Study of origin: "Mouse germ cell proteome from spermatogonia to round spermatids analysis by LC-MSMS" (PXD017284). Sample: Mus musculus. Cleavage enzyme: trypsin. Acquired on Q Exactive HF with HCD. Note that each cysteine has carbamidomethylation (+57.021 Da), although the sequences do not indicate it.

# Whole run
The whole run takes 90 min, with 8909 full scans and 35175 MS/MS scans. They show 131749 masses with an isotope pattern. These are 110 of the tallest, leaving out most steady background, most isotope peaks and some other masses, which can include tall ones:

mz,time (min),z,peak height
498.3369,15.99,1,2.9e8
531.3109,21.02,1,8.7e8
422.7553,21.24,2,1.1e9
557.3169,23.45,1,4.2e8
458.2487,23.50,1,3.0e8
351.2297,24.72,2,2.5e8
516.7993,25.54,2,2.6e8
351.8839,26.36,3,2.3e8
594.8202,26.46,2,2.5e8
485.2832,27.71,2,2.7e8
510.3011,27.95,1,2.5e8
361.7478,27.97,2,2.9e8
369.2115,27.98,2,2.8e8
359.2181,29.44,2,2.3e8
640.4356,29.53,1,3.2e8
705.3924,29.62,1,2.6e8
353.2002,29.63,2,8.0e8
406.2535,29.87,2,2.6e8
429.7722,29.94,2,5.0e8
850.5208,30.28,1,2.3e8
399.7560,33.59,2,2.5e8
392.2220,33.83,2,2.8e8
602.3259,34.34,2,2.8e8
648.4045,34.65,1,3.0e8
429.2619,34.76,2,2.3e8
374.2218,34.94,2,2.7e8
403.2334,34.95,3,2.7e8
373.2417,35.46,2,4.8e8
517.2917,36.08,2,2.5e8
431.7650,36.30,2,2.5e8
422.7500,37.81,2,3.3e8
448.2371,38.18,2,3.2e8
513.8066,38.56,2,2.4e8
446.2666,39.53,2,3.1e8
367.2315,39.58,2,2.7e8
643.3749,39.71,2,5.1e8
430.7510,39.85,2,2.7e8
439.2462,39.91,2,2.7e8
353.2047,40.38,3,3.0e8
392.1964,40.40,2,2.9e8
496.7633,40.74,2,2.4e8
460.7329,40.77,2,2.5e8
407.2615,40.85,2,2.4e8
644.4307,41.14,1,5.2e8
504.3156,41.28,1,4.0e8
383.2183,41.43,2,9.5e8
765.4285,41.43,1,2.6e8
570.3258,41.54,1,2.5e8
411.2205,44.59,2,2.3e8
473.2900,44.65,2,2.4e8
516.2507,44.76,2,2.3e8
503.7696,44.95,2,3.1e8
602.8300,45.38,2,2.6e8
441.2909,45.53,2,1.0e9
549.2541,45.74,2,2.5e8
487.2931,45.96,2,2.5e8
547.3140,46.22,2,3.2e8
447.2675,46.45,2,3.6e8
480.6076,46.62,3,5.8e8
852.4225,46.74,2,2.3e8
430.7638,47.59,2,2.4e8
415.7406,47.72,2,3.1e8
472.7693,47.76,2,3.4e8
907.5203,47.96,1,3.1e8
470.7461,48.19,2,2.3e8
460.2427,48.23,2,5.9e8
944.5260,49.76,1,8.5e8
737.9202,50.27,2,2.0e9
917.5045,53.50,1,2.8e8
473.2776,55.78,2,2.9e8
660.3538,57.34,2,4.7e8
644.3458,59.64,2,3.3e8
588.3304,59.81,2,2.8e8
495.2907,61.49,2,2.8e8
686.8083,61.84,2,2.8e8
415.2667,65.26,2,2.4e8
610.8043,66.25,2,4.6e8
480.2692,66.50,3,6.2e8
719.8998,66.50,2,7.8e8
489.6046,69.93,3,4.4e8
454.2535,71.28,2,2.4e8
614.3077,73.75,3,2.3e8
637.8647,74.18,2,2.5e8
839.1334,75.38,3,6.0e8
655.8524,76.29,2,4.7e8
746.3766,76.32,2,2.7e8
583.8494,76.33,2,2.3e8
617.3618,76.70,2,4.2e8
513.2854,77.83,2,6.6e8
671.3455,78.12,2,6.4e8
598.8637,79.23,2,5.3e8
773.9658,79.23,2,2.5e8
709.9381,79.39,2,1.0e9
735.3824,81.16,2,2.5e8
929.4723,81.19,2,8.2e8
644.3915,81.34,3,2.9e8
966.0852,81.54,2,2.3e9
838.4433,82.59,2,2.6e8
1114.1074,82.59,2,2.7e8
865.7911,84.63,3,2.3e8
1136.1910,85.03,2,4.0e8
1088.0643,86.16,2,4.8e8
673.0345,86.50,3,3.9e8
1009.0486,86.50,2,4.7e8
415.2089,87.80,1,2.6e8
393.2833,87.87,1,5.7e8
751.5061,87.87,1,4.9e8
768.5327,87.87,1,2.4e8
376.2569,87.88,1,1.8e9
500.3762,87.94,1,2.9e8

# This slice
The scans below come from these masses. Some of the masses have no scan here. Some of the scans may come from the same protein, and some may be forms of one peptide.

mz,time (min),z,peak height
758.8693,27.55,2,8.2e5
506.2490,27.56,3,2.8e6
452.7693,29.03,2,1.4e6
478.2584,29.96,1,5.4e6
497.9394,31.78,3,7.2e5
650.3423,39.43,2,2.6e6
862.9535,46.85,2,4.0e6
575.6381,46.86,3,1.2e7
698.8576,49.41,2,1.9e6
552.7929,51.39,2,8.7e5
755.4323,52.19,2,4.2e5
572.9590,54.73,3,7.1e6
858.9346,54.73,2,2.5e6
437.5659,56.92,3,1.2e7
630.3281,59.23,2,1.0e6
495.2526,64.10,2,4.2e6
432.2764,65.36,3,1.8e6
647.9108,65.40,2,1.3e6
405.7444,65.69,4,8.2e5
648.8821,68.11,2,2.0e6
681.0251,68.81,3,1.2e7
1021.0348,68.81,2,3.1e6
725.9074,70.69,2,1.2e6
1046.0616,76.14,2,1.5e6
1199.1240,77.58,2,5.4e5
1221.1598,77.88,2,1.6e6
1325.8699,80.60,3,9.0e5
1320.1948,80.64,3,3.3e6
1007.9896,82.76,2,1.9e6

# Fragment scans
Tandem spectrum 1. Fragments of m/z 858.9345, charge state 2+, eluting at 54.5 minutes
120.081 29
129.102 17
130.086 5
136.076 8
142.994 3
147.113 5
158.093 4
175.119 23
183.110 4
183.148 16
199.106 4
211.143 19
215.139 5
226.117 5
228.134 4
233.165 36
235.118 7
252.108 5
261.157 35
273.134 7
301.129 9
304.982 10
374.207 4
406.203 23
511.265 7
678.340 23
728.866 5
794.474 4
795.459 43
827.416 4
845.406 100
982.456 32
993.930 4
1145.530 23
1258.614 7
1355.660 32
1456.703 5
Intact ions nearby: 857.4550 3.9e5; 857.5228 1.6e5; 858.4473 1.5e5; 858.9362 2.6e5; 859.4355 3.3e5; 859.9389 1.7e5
Explained peaks: 845.41 y8, 233.17 a2, 261.16 b2, 1355.66 y12, 982.46 y9, 120.08 imm(F), 175.12 y1, 678.34 y12^2, 1145.53 y10, 406.20 y4, 211.14 internal PI, 183.15 internal PI-CO, 301.13 internal YH, 136.08 imm(Y), 273.13 internal YH-CO, 235.12 internal HP, 1258.61 y11, 511.27 internal PIYH, 728.87 y13^2, 215.14 internal LT, 1456.70 y13, 228.13 internal NI, 374.21 internal PIY, 158.09 y1-NH3, 199.11 internal TP, 827.42 y8-H2O
Peptide: FLTPIYHPNIDSSGR
Estimated confidence: confident
From: Ubiquitin-conjugating enzyme E2 T (Ube2t, Q9CQ37)

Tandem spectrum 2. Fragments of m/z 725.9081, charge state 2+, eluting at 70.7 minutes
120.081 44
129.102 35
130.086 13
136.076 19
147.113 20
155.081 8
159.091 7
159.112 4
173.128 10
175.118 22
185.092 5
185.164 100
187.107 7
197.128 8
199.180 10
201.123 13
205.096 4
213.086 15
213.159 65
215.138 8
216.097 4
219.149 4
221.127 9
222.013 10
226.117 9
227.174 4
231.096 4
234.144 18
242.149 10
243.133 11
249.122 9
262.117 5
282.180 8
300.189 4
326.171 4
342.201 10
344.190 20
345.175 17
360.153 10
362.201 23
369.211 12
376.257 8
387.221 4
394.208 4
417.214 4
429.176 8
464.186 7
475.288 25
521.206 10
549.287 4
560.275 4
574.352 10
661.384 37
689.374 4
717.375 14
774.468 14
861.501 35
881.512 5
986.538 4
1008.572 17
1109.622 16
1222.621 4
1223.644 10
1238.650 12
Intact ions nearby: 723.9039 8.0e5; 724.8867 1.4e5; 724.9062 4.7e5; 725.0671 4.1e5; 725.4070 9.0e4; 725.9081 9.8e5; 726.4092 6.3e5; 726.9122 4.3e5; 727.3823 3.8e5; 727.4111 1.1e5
Explained peaks: 185.16 a2, 213.16 b2, 120.08 imm(F), 661.38 y6, 129.10 y1-H2O, 861.50 y8, 475.29 y4, 362.20 y3, 147.11 y1, 344.19 y3-H2O, 234.14 y2, 345.18 y3-NH3, 1008.57 y9, 1109.62 y10, 213.09 internal ET-H2O, 774.47 y7, 201.12 internal SI, 130.09 y1-NH3, 1238.65 y11, 243.13 internal LE, 173.13 internal SI-CO, 342.20 b3, 574.35 y5, 242.15 internal IQ, 249.12 internal TF, 221.13 internal TF-CO, 282.18 internal ISV-H2O, 215.14 internal LE-CO, 187.11 internal SV, 231.10 internal ET, 387.22 internal SISV, 159.11 internal SV-CO, 300.19 internal ISV, 216.10 internal QS
Peptide: VLETFSISVIQSK
Estimated confidence: confident
From: Protein zyg-11 homolog A (Zyg11a, A2BFL2)

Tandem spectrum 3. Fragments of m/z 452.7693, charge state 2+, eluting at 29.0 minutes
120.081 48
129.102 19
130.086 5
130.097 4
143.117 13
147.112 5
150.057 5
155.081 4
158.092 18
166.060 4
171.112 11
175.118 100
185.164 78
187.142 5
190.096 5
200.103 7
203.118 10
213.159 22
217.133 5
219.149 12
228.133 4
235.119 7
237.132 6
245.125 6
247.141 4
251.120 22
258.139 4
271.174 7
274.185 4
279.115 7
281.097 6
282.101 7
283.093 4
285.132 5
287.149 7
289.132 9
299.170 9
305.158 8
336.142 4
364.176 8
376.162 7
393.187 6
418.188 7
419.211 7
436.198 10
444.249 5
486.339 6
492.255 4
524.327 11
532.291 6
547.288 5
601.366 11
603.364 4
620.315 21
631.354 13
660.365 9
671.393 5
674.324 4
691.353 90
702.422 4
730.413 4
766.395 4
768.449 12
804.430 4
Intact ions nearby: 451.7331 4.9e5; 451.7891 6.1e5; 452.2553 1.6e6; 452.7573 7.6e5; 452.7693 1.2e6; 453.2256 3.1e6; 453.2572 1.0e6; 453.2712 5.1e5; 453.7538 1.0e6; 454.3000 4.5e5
Explained peaks: 175.12 y1, 120.08 imm(F), 158.09 y1-NH3, 631.35 b5, 601.37 y5, 287.15 b2-NH3, 419.21 b3, 486.34 y4, 532.29 b4, 274.19 y2, 730.41 b6, 603.36 a5, 258.14 b4-NH3^2
Peptide: FRDIVVR
Estimated confidence: confident
From: Chromodomain Y-like protein 2 (Cdyl2, Q9D5D8)

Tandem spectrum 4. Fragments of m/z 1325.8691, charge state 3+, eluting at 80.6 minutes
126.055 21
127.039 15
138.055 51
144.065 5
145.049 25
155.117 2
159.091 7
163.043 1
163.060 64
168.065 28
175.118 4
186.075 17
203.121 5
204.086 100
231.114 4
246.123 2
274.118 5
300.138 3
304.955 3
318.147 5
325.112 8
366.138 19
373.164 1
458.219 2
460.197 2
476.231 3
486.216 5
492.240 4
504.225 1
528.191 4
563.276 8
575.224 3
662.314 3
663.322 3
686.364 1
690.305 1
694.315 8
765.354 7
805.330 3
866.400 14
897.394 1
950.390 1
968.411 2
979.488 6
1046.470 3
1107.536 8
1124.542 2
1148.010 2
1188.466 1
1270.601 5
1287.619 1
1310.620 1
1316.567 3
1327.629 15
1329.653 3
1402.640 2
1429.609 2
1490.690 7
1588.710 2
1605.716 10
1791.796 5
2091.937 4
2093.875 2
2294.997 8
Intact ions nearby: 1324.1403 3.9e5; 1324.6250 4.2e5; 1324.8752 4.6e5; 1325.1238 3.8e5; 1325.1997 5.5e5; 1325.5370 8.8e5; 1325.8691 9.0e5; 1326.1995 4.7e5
Explained peaks: 204.09 oxonium HexNAc, 138.06 oxonium HexNAc fragment, 168.07 oxonium HexNAc-2H2O, 366.14 oxonium HexHexNAc, 186.08 oxonium HexNAc-H2O, 1107.54 y10-NH3, 2295.00 Y1, 159.09 imm(W), 318.15 b3, 203.12 a2, 144.07 oxonium HexNAc fragment, 1270.60 y11-NH3, 486.22 b4-H2O, 274.12 internal SW, 175.12 y1, 2091.94 Y0, 231.11 b2, 528.19 oxonium Hex2HexNAc, 663.32 y6, 476.23 a4, 575.22 internal SWWD, 805.33 b6, 1046.47 Y0^2, 300.14 b3-H2O, 246.12 y4^2, 1124.54 y10, 460.20 internal SWW, 1588.71 y13, 1429.61 b11, 1402.64 y12, 1148.01 Y1^2, 968.41 b7, 950.39 b7-H2O, 373.16 internal WW, 504.23 b4, 690.31 b5, 1287.62 y11, 1188.47 b9
Peptide: VMSWWDYGYQITAMANR plus an N-glycan near 1882 Da; its composition is open, taking the precursor as the M+2 isotope peak
Estimated confidence: probable
From: Dolichyl-diphosphooligosaccharide--protein glycosyltransferase subunit STT3A (Stt3a, P46978)

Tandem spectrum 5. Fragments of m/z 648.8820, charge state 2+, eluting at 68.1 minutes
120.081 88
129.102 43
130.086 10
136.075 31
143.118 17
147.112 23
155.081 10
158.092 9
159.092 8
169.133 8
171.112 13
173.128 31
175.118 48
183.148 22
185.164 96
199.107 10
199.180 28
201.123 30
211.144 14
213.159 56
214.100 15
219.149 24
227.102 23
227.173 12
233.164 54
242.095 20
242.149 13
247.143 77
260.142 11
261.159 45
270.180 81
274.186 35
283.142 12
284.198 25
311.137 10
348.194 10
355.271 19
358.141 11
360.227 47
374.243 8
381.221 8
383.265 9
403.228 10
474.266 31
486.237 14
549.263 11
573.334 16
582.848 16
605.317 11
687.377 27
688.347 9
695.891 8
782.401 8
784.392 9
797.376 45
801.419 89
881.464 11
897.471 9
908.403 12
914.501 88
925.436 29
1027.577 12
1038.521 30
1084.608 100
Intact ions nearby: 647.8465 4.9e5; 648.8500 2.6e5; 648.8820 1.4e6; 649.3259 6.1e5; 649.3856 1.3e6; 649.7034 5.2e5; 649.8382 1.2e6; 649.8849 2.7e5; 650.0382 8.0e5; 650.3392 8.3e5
Explained peaks: 1084.61 y10, 185.16 a2, 801.42 y7, 914.50 y8, 270.18 b3, 213.16 b2, 175.12 y1, 274.19 y2, 474.27 y4, 199.18 internal LL-CO, 687.38 y6, 284.20 internal LGL, 355.27 a4, 143.12 internal LG-CO, 573.33 y5, 171.11 internal LG, 227.17 internal LL, 1027.58 y9, 403.23 y3, 158.09 y1-NH3, 897.47 y8-NH3, 784.39 y7-NH3, 383.27 b4
Peptide: VLGLLNNVAEVR
Estimated confidence: confident
From: Protein zyg-11 homolog A (Zyg11a, A2BFL2)

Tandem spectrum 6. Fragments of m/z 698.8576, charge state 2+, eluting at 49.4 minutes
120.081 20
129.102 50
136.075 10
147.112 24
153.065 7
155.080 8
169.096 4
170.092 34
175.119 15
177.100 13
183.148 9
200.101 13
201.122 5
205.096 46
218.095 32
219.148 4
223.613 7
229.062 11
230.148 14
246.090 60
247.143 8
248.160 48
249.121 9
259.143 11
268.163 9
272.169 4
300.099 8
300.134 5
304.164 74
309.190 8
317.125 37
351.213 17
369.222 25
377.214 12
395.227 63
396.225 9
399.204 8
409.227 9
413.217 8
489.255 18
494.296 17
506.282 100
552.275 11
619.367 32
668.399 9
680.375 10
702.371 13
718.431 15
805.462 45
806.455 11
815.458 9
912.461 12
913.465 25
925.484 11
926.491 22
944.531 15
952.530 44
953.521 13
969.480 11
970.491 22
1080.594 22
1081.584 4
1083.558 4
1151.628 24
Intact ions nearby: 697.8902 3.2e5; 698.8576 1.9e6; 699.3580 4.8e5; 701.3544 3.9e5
Explained peaks: 506.28 y4, 246.09 b2, 805.46 y7, 952.53 y8, 317.13 b3, 619.37 y5, 218.10 a2, 1151.63 y10, 1080.59 y9, 120.08 imm(F), 489.26 y4-NH3, 351.21 internal PPR, 718.43 y6, 200.10 internal AQ, 229.06 b2-NH3, 409.23 y3, 300.10 b3-NH3
Peptide: NMAQFSVLPPRH
Estimated confidence: confident
From: S-methyl-5'-thioadenosine phosphorylase (Mtap, Q9CQ65)

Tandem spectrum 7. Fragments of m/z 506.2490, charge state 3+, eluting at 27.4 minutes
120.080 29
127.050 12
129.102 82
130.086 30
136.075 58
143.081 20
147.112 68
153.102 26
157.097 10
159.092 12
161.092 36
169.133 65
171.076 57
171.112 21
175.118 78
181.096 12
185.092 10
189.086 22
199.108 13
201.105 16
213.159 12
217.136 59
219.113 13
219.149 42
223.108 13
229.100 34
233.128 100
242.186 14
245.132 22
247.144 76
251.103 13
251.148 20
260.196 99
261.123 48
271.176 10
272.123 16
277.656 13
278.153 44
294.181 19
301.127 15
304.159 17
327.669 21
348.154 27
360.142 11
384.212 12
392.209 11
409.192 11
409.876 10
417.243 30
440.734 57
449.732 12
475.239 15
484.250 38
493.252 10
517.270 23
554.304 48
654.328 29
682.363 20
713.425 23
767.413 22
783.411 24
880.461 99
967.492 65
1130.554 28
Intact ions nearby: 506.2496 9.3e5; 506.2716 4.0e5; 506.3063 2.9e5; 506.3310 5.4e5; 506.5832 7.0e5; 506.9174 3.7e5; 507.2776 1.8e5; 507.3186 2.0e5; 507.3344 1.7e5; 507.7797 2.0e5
Explained peaks: 880.46 y7, 175.12 y1, 967.49 y8, 136.08 imm(Y), 171.08 b2-H2O, 440.73 y7^2, 554.30 y4, 484.25 y8^2, 161.09 a2, 417.24 y3, 1130.55 y9, 348.15 internal PYS, 783.41 y6, 189.09 b2, 682.36 y5, 304.16 y2, 272.12 b3-H2O, 277.66 y4^2, 392.21 y6^2, 409.88 y10^3
Peptide: TSTPYSPTQHLER
Estimated confidence: confident
From: CYFIP-related Rac1 interactor B (Cyrib, Q921M7)

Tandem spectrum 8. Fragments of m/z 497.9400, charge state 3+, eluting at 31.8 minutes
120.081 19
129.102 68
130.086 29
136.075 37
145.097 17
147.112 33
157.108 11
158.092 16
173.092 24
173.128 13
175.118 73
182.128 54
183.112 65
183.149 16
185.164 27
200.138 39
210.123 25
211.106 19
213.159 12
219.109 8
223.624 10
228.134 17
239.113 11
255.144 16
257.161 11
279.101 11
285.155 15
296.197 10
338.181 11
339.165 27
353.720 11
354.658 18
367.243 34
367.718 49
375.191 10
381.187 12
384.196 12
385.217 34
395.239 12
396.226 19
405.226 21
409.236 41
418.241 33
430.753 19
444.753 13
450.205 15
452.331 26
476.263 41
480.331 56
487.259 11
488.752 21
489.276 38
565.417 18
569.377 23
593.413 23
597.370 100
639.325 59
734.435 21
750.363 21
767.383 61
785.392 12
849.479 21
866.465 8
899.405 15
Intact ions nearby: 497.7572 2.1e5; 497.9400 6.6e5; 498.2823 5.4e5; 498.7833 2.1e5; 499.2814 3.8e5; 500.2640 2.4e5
Explained peaks: 175.12 b3-H2O^2, 129.10 y1-H2O, 480.33 b4, 367.24 b3, 147.11 y1, 130.09 y1-NH3, 452.33 a4, 593.41 b5, 565.42 a5, 899.41 y8, 450.21 y8^2
Peptide: RPILLPENHMGSK
Estimated confidence: probable
From: Kinesin-like protein KIF24 (Kif24, Q6NWW5)

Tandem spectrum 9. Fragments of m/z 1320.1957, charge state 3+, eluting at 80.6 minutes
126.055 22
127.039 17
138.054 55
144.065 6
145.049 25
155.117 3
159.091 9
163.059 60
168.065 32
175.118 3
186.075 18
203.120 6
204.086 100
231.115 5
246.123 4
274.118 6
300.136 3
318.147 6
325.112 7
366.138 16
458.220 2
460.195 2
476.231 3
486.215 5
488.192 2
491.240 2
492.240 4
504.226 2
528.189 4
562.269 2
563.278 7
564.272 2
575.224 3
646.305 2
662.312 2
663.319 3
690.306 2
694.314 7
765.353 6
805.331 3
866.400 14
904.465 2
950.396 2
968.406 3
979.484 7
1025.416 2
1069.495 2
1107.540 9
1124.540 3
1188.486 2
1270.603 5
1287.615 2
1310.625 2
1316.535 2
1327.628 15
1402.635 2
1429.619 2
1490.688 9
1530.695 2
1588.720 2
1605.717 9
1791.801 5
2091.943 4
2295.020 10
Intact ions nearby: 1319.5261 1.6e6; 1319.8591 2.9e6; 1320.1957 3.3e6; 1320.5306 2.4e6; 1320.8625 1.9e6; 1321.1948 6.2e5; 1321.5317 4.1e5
Explained peaks: 204.09 oxonium HexNAc, 138.05 oxonium HexNAc fragment, 168.07 oxonium HexNAc-2H2O, 186.08 oxonium HexNAc-H2O, 366.14 oxonium HexHexNAc, 2295.02 Y1, 159.09 imm(W), 274.12 internal SW, 203.12 a2, 144.07 oxonium HexNAc fragment, 318.15 b3, 486.22 b4-H2O, 231.12 b2, 2091.94 Y0, 246.12 y4^2, 528.19 oxonium Hex2HexNAc, 476.23 a4, 805.33 b6, 175.12 y1, 663.32 y6, 300.14 b3-H2O, 575.22 internal SWWD, 1124.54 y10, 968.41 b7, 690.31 b5, 504.23 b4, 1588.72 y13, 662.31 a5, 460.20 internal SWW, 1429.62 b11, 1402.64 y12, 1287.62 y11, 488.19 internal WWD, 904.47 y8, 562.27 y5, 1025.42 b8, 1188.49 b9, 491.24 y4, 1316.54 b10, 950.40 b7-H2O, 646.31 y6-NH3
Peptide: VMSWWDYGYQITAMAN(HexNAc2Hex9)R picked at isotope +2
Estimated confidence: probable
From: Dolichyl-diphosphooligosaccharide--protein glycosyltransferase subunit STT3A (Stt3a, P46978)

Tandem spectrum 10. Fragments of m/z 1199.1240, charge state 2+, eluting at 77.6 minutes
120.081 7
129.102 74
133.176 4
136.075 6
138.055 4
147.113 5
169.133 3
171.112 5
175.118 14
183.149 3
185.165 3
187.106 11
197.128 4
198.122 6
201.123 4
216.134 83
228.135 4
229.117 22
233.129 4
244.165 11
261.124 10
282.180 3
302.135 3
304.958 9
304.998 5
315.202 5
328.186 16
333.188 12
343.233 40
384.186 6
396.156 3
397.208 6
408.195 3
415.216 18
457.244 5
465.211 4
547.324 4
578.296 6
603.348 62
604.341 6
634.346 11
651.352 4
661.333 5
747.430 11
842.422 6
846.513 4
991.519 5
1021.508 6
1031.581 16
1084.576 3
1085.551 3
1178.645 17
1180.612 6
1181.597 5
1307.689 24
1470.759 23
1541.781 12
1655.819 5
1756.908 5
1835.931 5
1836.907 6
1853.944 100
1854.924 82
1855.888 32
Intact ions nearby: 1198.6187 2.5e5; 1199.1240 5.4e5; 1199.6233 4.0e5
Explained peaks: 1853.94 y17, 1307.69 y12, 1470.76 y13, 229.12 b2, 415.22 b4, 1178.65 y11, 328.19 b3, 1031.58 y10, 175.12 y1, 1541.78 y14, 333.19 y3, 634.35 y6, 747.43 y7, 120.08 imm(F), 136.08 imm(Y), 1836.91 y17-NH3, 384.19 internal PTNA, 397.21 b4-H2O, 1835.93 y17-H2O, 315.20 internal VSK, 1655.82 y15, 1756.91 y16, 991.52 y18^2, 201.12 a2, 846.51 y8, 547.32 y5, 302.14 internal DVS, 1084.58 y20^2
Peptide: LDVSKPTNAYEFGQVLSTISAR picked at isotope +1
Estimated confidence: confident
From: Sperm-associated antigen 1 (Spag1, Q80ZX8)

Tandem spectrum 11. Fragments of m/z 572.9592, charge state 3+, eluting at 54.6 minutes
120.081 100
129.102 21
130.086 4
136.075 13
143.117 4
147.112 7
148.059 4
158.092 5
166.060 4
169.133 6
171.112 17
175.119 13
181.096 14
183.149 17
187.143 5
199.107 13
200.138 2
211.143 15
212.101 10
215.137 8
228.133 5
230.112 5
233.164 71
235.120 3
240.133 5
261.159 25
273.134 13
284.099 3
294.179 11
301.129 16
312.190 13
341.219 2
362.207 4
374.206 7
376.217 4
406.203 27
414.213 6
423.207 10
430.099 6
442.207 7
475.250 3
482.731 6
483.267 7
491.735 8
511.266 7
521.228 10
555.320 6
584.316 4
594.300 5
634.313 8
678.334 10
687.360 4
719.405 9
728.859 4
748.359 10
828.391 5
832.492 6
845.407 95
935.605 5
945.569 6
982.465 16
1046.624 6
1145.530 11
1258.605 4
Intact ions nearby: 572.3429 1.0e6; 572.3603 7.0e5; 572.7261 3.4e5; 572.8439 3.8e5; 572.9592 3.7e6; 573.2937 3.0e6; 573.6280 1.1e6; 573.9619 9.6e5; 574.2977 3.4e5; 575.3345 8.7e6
The same neutral mass as scan 1, at another charge and at about the same time. Recurring here: that scan's y1, y4, y8, y9, y10, y11, y12^2 and y13^2.
Explained peaks: 120.08 imm(F), 845.41 y8, 233.16 a2, 406.20 y4, 261.16 b2, 171.11 internal TP-CO, 183.15 internal PI-CO, 301.13 internal YH, 982.47 y9, 211.14 internal PI, 181.10 internal TP-H2O, 175.12 y1, 312.19 internal LTP, 136.08 imm(Y), 199.11 internal TP, 273.13 internal YH-CO, 1145.53 y10, 294.18 internal LTP-H2O, 212.10 internal PN, 423.21 y8^2, 748.36 y7, 678.33 y12^2, 521.23 y5, 491.74 y9^2, 634.31 y6, 215.14 internal LT, 374.21 internal PIY, 511.27 internal PIYH, 414.21 internal IYH, 482.73 y9-H2O^2, 228.13 internal NI, 187.14 internal LT-CO, 158.09 y1-NH3, 828.39 y8-NH3, 728.86 y13^2, 362.21 b3, 1258.61 y11, 475.25 internal TPIY, 235.12 internal HP, 200.14 internal NI-CO
Peptide: FLTPIYHPNIDSSGR
Estimated confidence: confident
From: Ubiquitin-conjugating enzyme E2 T (Ube2t, Q9CQ37)

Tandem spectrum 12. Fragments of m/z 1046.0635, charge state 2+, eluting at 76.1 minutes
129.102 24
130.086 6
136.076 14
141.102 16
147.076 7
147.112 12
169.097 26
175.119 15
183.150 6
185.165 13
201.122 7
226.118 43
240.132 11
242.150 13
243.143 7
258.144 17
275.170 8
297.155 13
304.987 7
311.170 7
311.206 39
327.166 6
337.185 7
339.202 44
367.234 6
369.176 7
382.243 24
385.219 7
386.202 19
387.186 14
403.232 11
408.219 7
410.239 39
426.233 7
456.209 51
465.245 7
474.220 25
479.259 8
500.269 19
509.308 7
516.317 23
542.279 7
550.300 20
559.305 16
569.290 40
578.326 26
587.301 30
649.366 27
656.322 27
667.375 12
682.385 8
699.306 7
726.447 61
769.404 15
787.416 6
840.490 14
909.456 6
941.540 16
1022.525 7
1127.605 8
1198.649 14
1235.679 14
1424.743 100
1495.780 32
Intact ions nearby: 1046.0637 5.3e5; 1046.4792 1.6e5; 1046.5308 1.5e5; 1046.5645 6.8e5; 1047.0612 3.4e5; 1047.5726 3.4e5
Explained peaks: 1424.74 y12, 726.45 y6, 339.20 internal PAGL, 226.12 internal PAG, 410.24 internal PAGLA, 1495.78 y13, 649.37 b8-H2O, 578.33 b7-H2O, 169.10 internal PA, 129.10 a2, 516.32 y4, 386.20 y3-NH3, 258.14 b3, 941.54 y8, 141.10 internal PA-CO, 840.49 y7, 1198.65 y10, 242.15 internal LQ, 667.38 b8, 147.11 y1, 240.13 b3-H2O, 403.23 y3, 1127.61 y9, 275.17 y2, 465.25 b6-H2O, 369.18 internal APEA, 337.19 b4-H2O, 385.22 y3-H2O, 408.22 b5-H2O, 699.31 internal PEAWTN, 426.23 b5, 327.17 internal GTPA, 130.09 y1-NH3
Peptide: VGTPAGLAPEAWTNPILQQK
Estimated confidence: confident
From: Kinesin-like protein KIF24 (Kif24, Q6NWW5)

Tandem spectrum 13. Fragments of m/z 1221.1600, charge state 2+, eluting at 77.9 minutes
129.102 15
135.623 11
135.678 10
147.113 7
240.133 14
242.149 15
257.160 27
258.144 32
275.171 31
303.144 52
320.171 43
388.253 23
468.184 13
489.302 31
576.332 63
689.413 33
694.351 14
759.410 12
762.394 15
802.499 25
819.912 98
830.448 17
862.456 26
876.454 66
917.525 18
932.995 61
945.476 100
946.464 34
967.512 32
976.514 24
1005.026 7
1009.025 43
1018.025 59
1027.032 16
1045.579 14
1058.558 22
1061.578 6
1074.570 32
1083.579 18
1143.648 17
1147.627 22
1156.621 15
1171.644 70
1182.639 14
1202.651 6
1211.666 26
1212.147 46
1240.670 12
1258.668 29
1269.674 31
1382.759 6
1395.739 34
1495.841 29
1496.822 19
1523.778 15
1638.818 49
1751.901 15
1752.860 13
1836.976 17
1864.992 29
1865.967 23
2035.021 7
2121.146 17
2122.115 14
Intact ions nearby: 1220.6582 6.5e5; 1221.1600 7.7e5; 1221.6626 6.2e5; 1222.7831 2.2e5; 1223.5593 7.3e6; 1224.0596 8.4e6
Explained peaks: 945.48 b8, 819.91 b14^2, 1171.64 b10, 876.45 b15^2, 576.33 y5, 933.00 b16^2, 1018.03 b18-H2O^2, 303.14 b2-NH3, 1638.82 b14, 1212.15 precursor-NH3^2, 320.17 b2, 1395.74 b12, 689.41 y6, 967.51 b17-H2O^2, 1074.57 b19-H2O^2, 258.14 y2-NH3, 1269.67 y11, 275.17 y2, 489.30 y4, 1495.84 y13, 1864.99 b16, 1258.67 b11, 257.16 y2-H2O, 802.50 y7, 976.51 b17^2, 388.25 y3, 1058.56 b9, 1083.58 b19^2, 917.53 y8, 2121.15 y19, 830.45 b7, 1143.65 a10, 1027.03 b18^2, 242.15 internal IQ, 1523.78 b13, 762.39 b13^2, 1751.90 b15, 129.10 y1-H2O, 1045.58 y9, 1182.64 y10, 468.18 internal SHQD, 759.41 b6, 1240.67 b11-H2O, 147.11 y1, 1382.76 y12
Peptide: YRPQTLADLISHQDILSTIQK picked at isotope +1
Estimated confidence: confident
From: Replication factor C subunit 5 (Rfc5, Q9D0F6)

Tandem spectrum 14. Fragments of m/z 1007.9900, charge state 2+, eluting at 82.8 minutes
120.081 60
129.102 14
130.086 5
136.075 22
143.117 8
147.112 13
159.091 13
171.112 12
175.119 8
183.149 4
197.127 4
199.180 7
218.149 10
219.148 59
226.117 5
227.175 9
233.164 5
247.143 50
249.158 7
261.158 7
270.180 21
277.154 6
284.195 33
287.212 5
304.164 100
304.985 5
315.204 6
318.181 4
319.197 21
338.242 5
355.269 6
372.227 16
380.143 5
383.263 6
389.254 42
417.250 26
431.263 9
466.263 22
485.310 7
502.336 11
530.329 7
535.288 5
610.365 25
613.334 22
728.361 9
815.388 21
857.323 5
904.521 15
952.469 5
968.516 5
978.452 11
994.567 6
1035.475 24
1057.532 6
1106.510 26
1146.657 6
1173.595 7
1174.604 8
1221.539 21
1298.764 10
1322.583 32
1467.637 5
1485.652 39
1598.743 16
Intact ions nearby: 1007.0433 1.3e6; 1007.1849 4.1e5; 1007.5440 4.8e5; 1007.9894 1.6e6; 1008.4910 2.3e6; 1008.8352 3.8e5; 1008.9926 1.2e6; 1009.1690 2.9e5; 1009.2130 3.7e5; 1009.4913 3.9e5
Explained peaks: 304.16 b3, 120.08 imm(F), 219.15 a2, 247.14 b2, 389.25 a4, 1485.65 y13, 284.20 internal GLL, 1322.58 y12, 1106.51 y10, 417.25 b4, 1035.48 y9, 136.08 imm(Y), 613.33 y5, 466.26 y4, 270.18 internal VGL, 1221.54 y11, 815.39 y7, 319.20 y3, 1598.74 y14, 129.10 y1-H2O, 147.11 y1, 171.11 internal GL, 502.34 a5, 978.45 y8, 218.15 y2, 227.18 internal LL, 728.36 y6, 143.12 internal GL-CO, 199.18 internal LL-CO, 249.16 internal LY-CO, 530.33 b5, 277.15 internal LY, 383.26 internal VGLL, 130.09 y1-NH3, 1467.64 y13-H2O, 380.14 internal YTD
Peptide: FVGLLYTDAGYSDFFTAK
Estimated confidence: confident
From: Protein zyg-11 homolog A (Zyg11a, A2BFL2)

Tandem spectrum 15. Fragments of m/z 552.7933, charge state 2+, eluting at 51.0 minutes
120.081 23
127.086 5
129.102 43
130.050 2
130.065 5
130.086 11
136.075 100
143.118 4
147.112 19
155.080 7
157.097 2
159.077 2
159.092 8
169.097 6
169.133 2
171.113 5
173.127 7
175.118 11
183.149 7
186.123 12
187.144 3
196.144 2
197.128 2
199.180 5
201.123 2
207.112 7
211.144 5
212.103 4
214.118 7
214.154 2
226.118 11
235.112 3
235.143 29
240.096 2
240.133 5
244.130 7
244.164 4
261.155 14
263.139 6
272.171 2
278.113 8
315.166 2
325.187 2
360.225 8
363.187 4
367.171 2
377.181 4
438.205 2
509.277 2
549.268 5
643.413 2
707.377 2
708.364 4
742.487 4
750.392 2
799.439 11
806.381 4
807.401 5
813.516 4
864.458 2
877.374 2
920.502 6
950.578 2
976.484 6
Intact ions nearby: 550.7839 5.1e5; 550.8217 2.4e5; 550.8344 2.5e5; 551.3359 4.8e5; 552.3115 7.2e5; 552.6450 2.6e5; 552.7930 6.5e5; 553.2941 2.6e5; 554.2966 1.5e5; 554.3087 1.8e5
Explained peaks: 129.10 y1-H2O, 147.11 y1, 186.12 b2, 130.09 y1-NH3, 159.09 imm(W), 244.13 y2-H2O, 169.10 b2-NH3, 976.48 y8, 549.27 y4, 363.19 y3, 806.38 y6
Peptide: KGIAWWTDK
Estimated confidence: confident
From: Cell cycle control protein 50A (Tmem30a, Q8VEK0)

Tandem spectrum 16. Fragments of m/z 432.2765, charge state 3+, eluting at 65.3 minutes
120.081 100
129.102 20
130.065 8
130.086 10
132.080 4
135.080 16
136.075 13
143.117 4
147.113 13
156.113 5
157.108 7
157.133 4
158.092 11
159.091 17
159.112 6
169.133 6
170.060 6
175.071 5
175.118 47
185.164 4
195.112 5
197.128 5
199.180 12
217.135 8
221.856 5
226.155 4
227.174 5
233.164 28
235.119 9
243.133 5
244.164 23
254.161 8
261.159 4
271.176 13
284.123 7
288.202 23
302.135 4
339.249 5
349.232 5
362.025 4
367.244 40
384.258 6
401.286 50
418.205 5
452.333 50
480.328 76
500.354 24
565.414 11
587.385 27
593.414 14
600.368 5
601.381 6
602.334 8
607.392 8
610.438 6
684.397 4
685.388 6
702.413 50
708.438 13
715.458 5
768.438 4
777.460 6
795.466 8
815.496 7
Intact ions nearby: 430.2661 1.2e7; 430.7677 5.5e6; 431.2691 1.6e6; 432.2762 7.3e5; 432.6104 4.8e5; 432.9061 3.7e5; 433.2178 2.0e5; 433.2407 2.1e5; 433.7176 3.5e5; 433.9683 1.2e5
Explained peaks: 480.33 b4, 702.41 y6, 401.29 y3, 452.33 a4, 175.12 y1, 367.24 b3, 587.39 y5, 500.35 y4, 288.20 y2, 593.41 b5, 708.44 b6, 271.18 y2-NH3, 199.18 internal LL-CO, 565.41 a5, 158.09 y1-NH3, 795.47 b7, 254.16 b2, 815.50 y7, 157.11 y1-H2O, 284.12 internal N(deam)SV-H2O, 777.46 b7-H2O, 685.39 y6-NH3, 384.26 y3-NH3, 339.25 a3, 349.23 b3-H2O, 227.17 internal LL, 302.14 internal N(deam)SV, 684.40 y6-H2O
Peptide: RPLLLN(deam)SVLLR
Estimated confidence: confident
From: Pre-mRNA-splicing factor SYF1 (Xab2, Q9DCD2)

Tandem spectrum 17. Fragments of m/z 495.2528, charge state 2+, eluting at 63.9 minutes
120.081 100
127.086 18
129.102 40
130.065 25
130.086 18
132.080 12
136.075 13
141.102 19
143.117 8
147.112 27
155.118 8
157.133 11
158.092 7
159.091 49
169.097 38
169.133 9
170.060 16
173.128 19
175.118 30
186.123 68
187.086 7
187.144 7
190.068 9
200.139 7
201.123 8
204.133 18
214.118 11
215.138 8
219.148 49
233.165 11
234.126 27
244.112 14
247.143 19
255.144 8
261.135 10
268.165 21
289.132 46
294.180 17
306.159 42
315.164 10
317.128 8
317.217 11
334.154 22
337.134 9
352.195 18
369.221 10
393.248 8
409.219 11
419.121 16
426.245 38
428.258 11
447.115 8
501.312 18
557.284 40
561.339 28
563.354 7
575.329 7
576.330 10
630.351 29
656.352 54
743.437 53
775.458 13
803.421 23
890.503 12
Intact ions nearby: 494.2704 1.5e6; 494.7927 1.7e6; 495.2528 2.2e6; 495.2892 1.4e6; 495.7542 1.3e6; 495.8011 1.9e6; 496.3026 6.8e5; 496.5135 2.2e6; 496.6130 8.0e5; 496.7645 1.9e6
Explained peaks: 120.08 imm(F), 656.35 y6, 159.09 imm(W), 306.16 a2, 557.28 y5, 426.25 y4, 175.12 y1, 803.42 y7, 334.15 b2, 352.20 y3-NH3, 409.22 y4-NH3, 369.22 y3, 255.14 y2-NH3, 158.09 y1-NH3
Peptide: WFVMGPPR
Estimated confidence: confident
From: Bifunctional arginine demethylase and lysyl-hydroxylase JMJD6 (Jmjd6, Q9ERI5)

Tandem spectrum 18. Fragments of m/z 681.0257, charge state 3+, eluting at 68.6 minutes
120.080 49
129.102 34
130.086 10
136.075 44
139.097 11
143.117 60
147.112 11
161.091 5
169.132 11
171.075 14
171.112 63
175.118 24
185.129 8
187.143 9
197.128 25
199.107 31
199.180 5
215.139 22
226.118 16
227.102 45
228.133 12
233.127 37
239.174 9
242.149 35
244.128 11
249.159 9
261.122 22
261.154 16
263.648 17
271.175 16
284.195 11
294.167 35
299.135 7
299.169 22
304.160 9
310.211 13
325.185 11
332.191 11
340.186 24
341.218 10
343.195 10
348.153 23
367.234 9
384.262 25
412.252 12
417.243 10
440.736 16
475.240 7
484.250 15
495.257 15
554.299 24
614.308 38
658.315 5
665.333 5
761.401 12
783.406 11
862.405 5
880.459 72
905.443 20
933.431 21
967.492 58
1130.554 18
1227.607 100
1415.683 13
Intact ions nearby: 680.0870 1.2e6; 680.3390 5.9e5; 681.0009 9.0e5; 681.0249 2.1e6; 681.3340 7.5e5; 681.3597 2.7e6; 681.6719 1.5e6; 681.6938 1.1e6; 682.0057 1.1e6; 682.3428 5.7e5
Compared with scan 7, this peptide measures about 524.33 Da heavier. The peaks in common include that scan's y3, y4, y6, y7, y7^2, y8, y8^2 and y9.
Explained peaks: 1227.61 y10, 880.46 y7, 171.11 b2, 143.12 a2, 967.49 y8, 136.08 imm(Y), 614.31 y10^2, 233.13 internal PY-CO, 242.15 internal LGA, 199.11 internal TP, 197.13 internal LT-H2O, 554.30 y4, 175.12 y1, 348.15 internal PYS, 261.12 internal PY, 215.14 internal LT, 1130.55 y9, 440.74 y7^2, 484.25 y8^2, 1415.68 y12, 412.25 b5, 783.41 y6, 284.20 b3, 343.20 internal GALT, 417.24 y3, 341.22 b4, 304.16 y2, 187.14 internal LT-CO, 185.13 internal AL, 475.24 y8-H2O^2, 665.33 y5-NH3
Peptide: GLLGALTSTPYSPTQHLER
Estimated confidence: confident
From: CYFIP-related Rac1 interactor B (Cyrib, Q921M7)

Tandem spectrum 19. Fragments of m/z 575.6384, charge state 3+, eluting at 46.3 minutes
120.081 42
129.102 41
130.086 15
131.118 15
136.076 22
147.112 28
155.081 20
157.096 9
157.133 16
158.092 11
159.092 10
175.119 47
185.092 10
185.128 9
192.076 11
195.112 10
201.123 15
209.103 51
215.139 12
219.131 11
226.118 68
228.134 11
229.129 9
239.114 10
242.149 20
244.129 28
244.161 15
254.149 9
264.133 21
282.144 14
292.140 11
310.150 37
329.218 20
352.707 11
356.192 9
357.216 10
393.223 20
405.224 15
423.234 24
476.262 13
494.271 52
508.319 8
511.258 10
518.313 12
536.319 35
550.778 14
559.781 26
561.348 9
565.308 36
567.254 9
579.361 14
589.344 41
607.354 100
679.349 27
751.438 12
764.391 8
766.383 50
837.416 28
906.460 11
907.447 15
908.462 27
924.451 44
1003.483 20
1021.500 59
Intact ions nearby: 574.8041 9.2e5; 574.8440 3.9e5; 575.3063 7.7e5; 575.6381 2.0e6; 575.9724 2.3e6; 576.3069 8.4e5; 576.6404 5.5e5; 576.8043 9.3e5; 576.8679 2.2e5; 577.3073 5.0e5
Explained peaks: 607.35 b6, 1021.50 y10, 494.27 y4, 209.10 b2, 766.38 y7, 175.12 y1, 924.45 y9, 120.08 imm(F), 589.34 b6-H2O, 310.15 b3, 565.31 y5, 536.32 b5, 837.42 y8, 679.35 y6, 559.78 y11^2, 423.23 b4, 264.13 internal PPS-H2O, 393.22 y3, 157.13 internal LA-CO, 405.22 b4-H2O, 550.78 y11-H2O^2, 579.36 a6, 282.14 internal PPS, 476.26 y4-H2O, 215.14 internal TL, 292.14 b3-H2O, 158.09 y1-NH3, 352.71 b7^2, 511.26 y10^2, 239.11 internal HT, 185.09 internal PS, 195.11 internal PP, 229.13 y2-NH3, 185.13 internal LA, 157.10 internal PS-CO, 508.32 a5
Peptide: AHTLLAPPSASNATFAR
Estimated confidence: confident
From: DNA polymerase delta subunit 2 (Pold2, O35654)

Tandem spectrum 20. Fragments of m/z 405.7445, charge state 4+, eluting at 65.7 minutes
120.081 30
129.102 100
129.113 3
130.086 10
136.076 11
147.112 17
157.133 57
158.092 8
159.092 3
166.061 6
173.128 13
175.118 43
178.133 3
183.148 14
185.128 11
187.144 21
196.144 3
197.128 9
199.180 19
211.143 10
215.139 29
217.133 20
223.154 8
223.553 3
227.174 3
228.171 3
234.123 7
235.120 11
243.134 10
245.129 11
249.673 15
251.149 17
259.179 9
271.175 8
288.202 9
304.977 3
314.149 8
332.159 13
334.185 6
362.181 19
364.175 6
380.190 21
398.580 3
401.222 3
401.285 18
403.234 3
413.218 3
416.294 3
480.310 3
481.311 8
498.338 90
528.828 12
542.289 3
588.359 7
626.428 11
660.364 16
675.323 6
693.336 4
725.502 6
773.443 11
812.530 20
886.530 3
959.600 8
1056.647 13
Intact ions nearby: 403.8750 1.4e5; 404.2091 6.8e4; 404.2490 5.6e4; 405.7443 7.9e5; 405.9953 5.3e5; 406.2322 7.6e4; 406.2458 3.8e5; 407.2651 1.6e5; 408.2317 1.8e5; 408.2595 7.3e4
Explained peaks: 498.34 y4, 157.13 a2, 175.12 y1, 120.08 imm(F), 215.14 internal LE-CO, 380.19 internal ELH, 217.13 internal PF-CO, 812.53 y7, 362.18 internal ELH-H2O, 401.29 y3, 251.15 internal LH, 249.67 y4^2, 183.15 internal PL-CO, 332.16 internal PFS, 1056.65 y9, 528.83 y9^2, 185.13 b2, 235.12 internal HP, 245.13 internal PF, 626.43 y5, 243.13 internal LE, 211.14 internal PL, 288.20 y2, 959.60 y8, 314.15 internal PFS-H2O, 158.09 y1-NH3, 271.18 y2-NH3, 481.31 y4-NH3, 223.15 internal LH-CO, 588.36 y10-H2O^2, 725.50 y6, 129.11 imm(R), 228.17 internal VK
Peptide: ALELHPFSVKPLLR
Estimated confidence: confident
From: Sperm-associated antigen 1 (Spag1, Q80ZX8)
Apparently also in the isolation window: LLTLIEDLKR [z=3] - 227.17 b2, 416.29 y3, 660.36 y5, 773.44 y6, 886.53 y7

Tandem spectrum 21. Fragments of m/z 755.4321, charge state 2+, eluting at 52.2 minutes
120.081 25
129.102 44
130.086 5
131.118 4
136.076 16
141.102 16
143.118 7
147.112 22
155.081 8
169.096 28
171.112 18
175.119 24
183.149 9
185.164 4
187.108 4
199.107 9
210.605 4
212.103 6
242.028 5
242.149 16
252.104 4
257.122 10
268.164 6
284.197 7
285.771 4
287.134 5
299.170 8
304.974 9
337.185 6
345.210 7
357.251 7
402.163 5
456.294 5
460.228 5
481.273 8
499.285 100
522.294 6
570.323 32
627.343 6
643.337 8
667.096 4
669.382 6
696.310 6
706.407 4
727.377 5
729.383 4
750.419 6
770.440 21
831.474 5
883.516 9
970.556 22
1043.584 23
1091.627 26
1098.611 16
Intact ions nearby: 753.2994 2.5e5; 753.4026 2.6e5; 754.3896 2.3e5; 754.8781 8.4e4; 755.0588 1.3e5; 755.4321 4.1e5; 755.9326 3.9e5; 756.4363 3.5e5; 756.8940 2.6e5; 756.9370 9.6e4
Explained peaks: 499.29 y5, 129.10 y1-H2O, 570.32 y6, 169.10 internal AP, 970.56 y10, 147.11 y1, 770.44 y8, 171.11 b2, 1098.61 y11, 141.10 internal AP-CO, 242.15 internal LQ, 257.12 internal QQ, 883.52 y9, 199.11 internal PT, 155.08 internal PG, 299.17 internal GLQ, 481.27 y5-H2O, 345.21 y3, 143.12 a2, 284.20 b3, 268.16 internal VAP, 627.34 b6, 669.38 y7, 522.29 b5-H2O, 130.09 y1-NH3
Peptide: LGLQQSLTVAPGPTK
Estimated confidence: confident
From: Kinesin-like protein KIF24 (Kif24, Q6NWW5)

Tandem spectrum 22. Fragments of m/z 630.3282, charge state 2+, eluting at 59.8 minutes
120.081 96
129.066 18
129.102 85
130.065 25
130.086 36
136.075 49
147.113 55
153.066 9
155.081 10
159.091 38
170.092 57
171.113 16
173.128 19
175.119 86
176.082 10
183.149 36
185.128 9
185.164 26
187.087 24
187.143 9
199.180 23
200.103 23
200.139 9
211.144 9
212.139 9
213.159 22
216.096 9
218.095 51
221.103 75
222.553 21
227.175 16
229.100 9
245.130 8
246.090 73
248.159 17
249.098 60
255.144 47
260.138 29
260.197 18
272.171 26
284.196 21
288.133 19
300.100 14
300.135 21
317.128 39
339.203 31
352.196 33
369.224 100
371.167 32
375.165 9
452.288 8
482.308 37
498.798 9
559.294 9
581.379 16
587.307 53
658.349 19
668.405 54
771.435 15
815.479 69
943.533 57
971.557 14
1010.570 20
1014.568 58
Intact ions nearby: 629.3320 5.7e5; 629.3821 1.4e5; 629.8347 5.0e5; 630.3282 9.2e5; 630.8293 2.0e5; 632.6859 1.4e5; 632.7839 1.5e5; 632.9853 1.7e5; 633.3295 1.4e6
Relative to scan 6, the neutral mass is about 137.06 Da lighter. The peaks in common include scan 6's b2 and b3. Moved by the same mass: that scan's y3 to 272.17 (y2 here), y4 to 369.22 (y3 here), y5 to 482.31 (y4 here), y6 to 581.38 (y5 here), y7 to 668.41 (y6 here).
Explained peaks: 369.22 y3, 120.08 imm(F), 175.12 y1, 246.09 b2, 815.48 y7, 1014.57 y9, 943.53 y8, 668.41 y6, 218.10 a2, 255.14 y2-NH3, 317.13 b3, 482.31 y4, 183.15 internal LP-CO, 352.20 y3-NH3, 272.17 y2, 185.16 internal VL-CO, 200.10 internal AQ, 213.16 internal VL, 581.38 y5, 300.10 b3-NH3, 211.14 internal LP
Peptide: NMAQFSVLPPR
Estimated confidence: confident
From: S-methyl-5'-thioadenosine phosphorylase (Mtap, Q9CQ65)

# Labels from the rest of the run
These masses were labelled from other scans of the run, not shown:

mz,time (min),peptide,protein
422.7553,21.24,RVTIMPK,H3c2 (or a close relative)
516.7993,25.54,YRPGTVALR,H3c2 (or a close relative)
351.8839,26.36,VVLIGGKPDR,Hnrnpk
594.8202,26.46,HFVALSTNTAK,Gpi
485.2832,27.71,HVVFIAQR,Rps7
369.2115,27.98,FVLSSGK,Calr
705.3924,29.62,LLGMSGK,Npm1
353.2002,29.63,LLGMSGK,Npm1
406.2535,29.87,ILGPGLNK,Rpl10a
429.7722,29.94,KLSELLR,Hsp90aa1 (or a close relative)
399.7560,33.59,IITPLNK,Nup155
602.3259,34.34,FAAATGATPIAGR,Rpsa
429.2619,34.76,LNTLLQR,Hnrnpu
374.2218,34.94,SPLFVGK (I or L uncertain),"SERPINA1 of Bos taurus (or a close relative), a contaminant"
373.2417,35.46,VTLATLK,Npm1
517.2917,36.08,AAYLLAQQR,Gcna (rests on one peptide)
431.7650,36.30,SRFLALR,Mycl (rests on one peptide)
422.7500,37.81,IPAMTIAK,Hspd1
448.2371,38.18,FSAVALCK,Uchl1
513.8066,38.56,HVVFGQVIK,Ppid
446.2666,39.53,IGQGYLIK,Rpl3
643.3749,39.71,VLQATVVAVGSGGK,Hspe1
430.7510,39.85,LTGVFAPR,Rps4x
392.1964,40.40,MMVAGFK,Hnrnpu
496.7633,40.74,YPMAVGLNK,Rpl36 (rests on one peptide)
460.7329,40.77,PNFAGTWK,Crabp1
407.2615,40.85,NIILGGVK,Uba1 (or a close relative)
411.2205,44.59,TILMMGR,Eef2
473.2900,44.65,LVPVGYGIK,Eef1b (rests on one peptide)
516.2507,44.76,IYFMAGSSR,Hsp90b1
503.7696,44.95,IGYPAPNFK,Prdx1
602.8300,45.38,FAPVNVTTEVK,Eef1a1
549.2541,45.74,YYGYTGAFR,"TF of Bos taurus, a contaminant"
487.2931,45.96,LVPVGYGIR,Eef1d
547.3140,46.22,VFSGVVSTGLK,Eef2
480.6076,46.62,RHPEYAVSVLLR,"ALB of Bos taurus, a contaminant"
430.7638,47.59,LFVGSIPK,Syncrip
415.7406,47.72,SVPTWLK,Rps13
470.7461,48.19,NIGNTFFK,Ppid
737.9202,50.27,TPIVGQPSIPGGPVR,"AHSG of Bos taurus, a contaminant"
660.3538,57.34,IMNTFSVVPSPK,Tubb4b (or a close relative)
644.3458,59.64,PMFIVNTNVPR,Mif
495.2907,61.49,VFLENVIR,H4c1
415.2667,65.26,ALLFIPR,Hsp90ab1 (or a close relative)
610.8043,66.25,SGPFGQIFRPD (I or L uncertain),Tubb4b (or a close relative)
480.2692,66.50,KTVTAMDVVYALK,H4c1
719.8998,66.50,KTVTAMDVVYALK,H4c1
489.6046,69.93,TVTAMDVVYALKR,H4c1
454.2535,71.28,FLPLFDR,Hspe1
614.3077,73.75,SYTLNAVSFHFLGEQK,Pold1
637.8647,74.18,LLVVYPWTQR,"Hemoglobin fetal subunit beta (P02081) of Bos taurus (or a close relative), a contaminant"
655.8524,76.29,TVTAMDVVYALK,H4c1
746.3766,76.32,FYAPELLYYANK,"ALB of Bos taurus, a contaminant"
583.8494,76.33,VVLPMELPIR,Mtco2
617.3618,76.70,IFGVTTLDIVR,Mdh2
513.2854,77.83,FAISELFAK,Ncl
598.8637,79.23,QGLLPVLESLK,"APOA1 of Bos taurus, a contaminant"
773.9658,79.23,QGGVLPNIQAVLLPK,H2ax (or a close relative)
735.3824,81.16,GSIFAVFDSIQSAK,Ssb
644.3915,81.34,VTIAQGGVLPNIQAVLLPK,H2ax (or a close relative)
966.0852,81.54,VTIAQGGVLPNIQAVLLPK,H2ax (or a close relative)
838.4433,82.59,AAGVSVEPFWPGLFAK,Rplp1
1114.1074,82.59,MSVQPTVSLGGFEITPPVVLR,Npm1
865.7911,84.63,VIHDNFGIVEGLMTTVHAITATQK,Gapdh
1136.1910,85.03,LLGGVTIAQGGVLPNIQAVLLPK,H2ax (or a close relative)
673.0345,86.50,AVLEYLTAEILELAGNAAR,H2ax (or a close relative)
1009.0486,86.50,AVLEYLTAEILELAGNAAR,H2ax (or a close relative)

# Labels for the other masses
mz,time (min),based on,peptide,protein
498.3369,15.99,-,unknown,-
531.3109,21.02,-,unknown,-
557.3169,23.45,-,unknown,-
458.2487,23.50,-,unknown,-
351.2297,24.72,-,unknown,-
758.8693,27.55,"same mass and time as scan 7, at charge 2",TSTPYSPTQHLER,Cyrib
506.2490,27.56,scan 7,TSTPYSPTQHLER,Cyrib
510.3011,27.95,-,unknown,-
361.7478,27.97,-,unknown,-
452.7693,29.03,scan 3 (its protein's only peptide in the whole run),FRDIVVR,Cdyl2 (rests on one peptide)
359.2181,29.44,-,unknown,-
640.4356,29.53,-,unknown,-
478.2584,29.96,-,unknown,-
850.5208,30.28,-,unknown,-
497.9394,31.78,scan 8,RPILLPENHMGSK,Kif24
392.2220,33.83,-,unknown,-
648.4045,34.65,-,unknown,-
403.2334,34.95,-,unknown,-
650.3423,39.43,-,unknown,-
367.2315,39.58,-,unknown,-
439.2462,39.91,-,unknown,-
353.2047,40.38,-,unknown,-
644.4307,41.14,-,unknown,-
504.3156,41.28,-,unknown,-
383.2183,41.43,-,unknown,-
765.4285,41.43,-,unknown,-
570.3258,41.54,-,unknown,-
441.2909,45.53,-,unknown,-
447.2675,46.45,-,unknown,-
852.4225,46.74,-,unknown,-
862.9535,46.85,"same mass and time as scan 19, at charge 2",AHTLLAPPSASNATFAR,Pold2
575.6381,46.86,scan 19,AHTLLAPPSASNATFAR,Pold2
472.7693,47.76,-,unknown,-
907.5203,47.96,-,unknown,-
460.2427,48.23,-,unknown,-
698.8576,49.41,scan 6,NMAQFSVLPPRH,Mtap
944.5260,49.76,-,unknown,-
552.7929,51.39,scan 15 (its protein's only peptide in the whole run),KGIAWWTDK,Tmem30a (rests on one peptide)
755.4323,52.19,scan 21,LGLQQSLTVAPGPTK,Kif24
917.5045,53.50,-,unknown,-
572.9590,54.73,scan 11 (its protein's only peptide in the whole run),FLTPIYHPNIDSSGR,Ube2t (rests on one peptide)
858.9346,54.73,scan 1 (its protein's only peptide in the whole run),FLTPIYHPNIDSSGR,Ube2t (rests on one peptide)
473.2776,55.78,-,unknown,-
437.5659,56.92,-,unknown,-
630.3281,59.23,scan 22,NMAQFSVLPPR,Mtap
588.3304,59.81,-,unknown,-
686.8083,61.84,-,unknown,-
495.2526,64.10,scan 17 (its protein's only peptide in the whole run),WFVMGPPR,Jmjd6 (rests on one peptide)
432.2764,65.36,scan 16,RPLLLN(deam)SVLLR,Xab2
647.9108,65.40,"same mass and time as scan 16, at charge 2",RPLLLN(deam)SVLLR,Xab2
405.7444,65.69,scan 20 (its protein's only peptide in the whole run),ALELHPFSVKPLLR,Spag1 (rests on one peptide)
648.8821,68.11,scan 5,VLGLLNNVAEVR,Zyg11a
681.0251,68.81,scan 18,GLLGALTSTPYSPTQHLER,Cyrib
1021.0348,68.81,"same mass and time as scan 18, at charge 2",GLLGALTSTPYSPTQHLER,Cyrib
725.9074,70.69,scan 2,VLETFSISVIQSK,Zyg11a
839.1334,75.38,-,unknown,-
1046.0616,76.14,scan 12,VGTPAGLAPEAWTNPILQQK,Kif24
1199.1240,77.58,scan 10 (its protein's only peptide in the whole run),LDVSKPTNAYEFGQVLSTISAR picked at isotope +1,Spag1 (rests on one peptide)
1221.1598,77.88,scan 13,YRPQTLADLISHQDILSTIQK picked at isotope +1,Rfc5
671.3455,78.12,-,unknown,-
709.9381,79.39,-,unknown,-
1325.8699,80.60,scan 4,"VMSWWDYGYQITAMANR plus an N-glycan near 1882 Da; its composition is open, taking the precursor as the M+2 isotope peak",Stt3a
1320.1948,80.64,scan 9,VMSWWDYGYQITAMAN(HexNAc2Hex9)R picked at isotope +2,Stt3a
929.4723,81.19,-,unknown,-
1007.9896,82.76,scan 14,FVGLLYTDAGYSDFFTAK,Zyg11a
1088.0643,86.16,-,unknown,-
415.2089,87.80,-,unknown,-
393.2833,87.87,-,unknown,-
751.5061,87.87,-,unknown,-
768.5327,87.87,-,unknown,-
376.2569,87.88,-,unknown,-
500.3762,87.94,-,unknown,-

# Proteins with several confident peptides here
- Scans 2, 5 and 14: 3 peptides of Protein zyg-11 homolog A (Zyg11a, A2BFL2). These scans cover residues 234-251 and 486-510 of its 627 residues.
- Scans 6 and 22: 2 peptides of S-methyl-5'-thioadenosine phosphorylase (Mtap, Q9CQ65). These scans cover residues 272-283 of its 283 residues.
- Scans 7 and 18: 2 peptides of CYFIP-related Rac1 interactor B (Cyrib, Q921M7). These scans cover residues 106-124 of its 324 residues.
- Scans 8, 12 and 21: 3 peptides of Kinesin-like protein KIF24 (Kif24, Q6NWW5). These scans cover residues 585-599, 730-749 and 1148-1160 of its 1356 residues.
- Scans 10 and 20: 2 peptides of Sperm-associated antigen 1 (Spag1, Q80ZX8). These scans cover residues 498-511 and 773-794 of its 901 residues.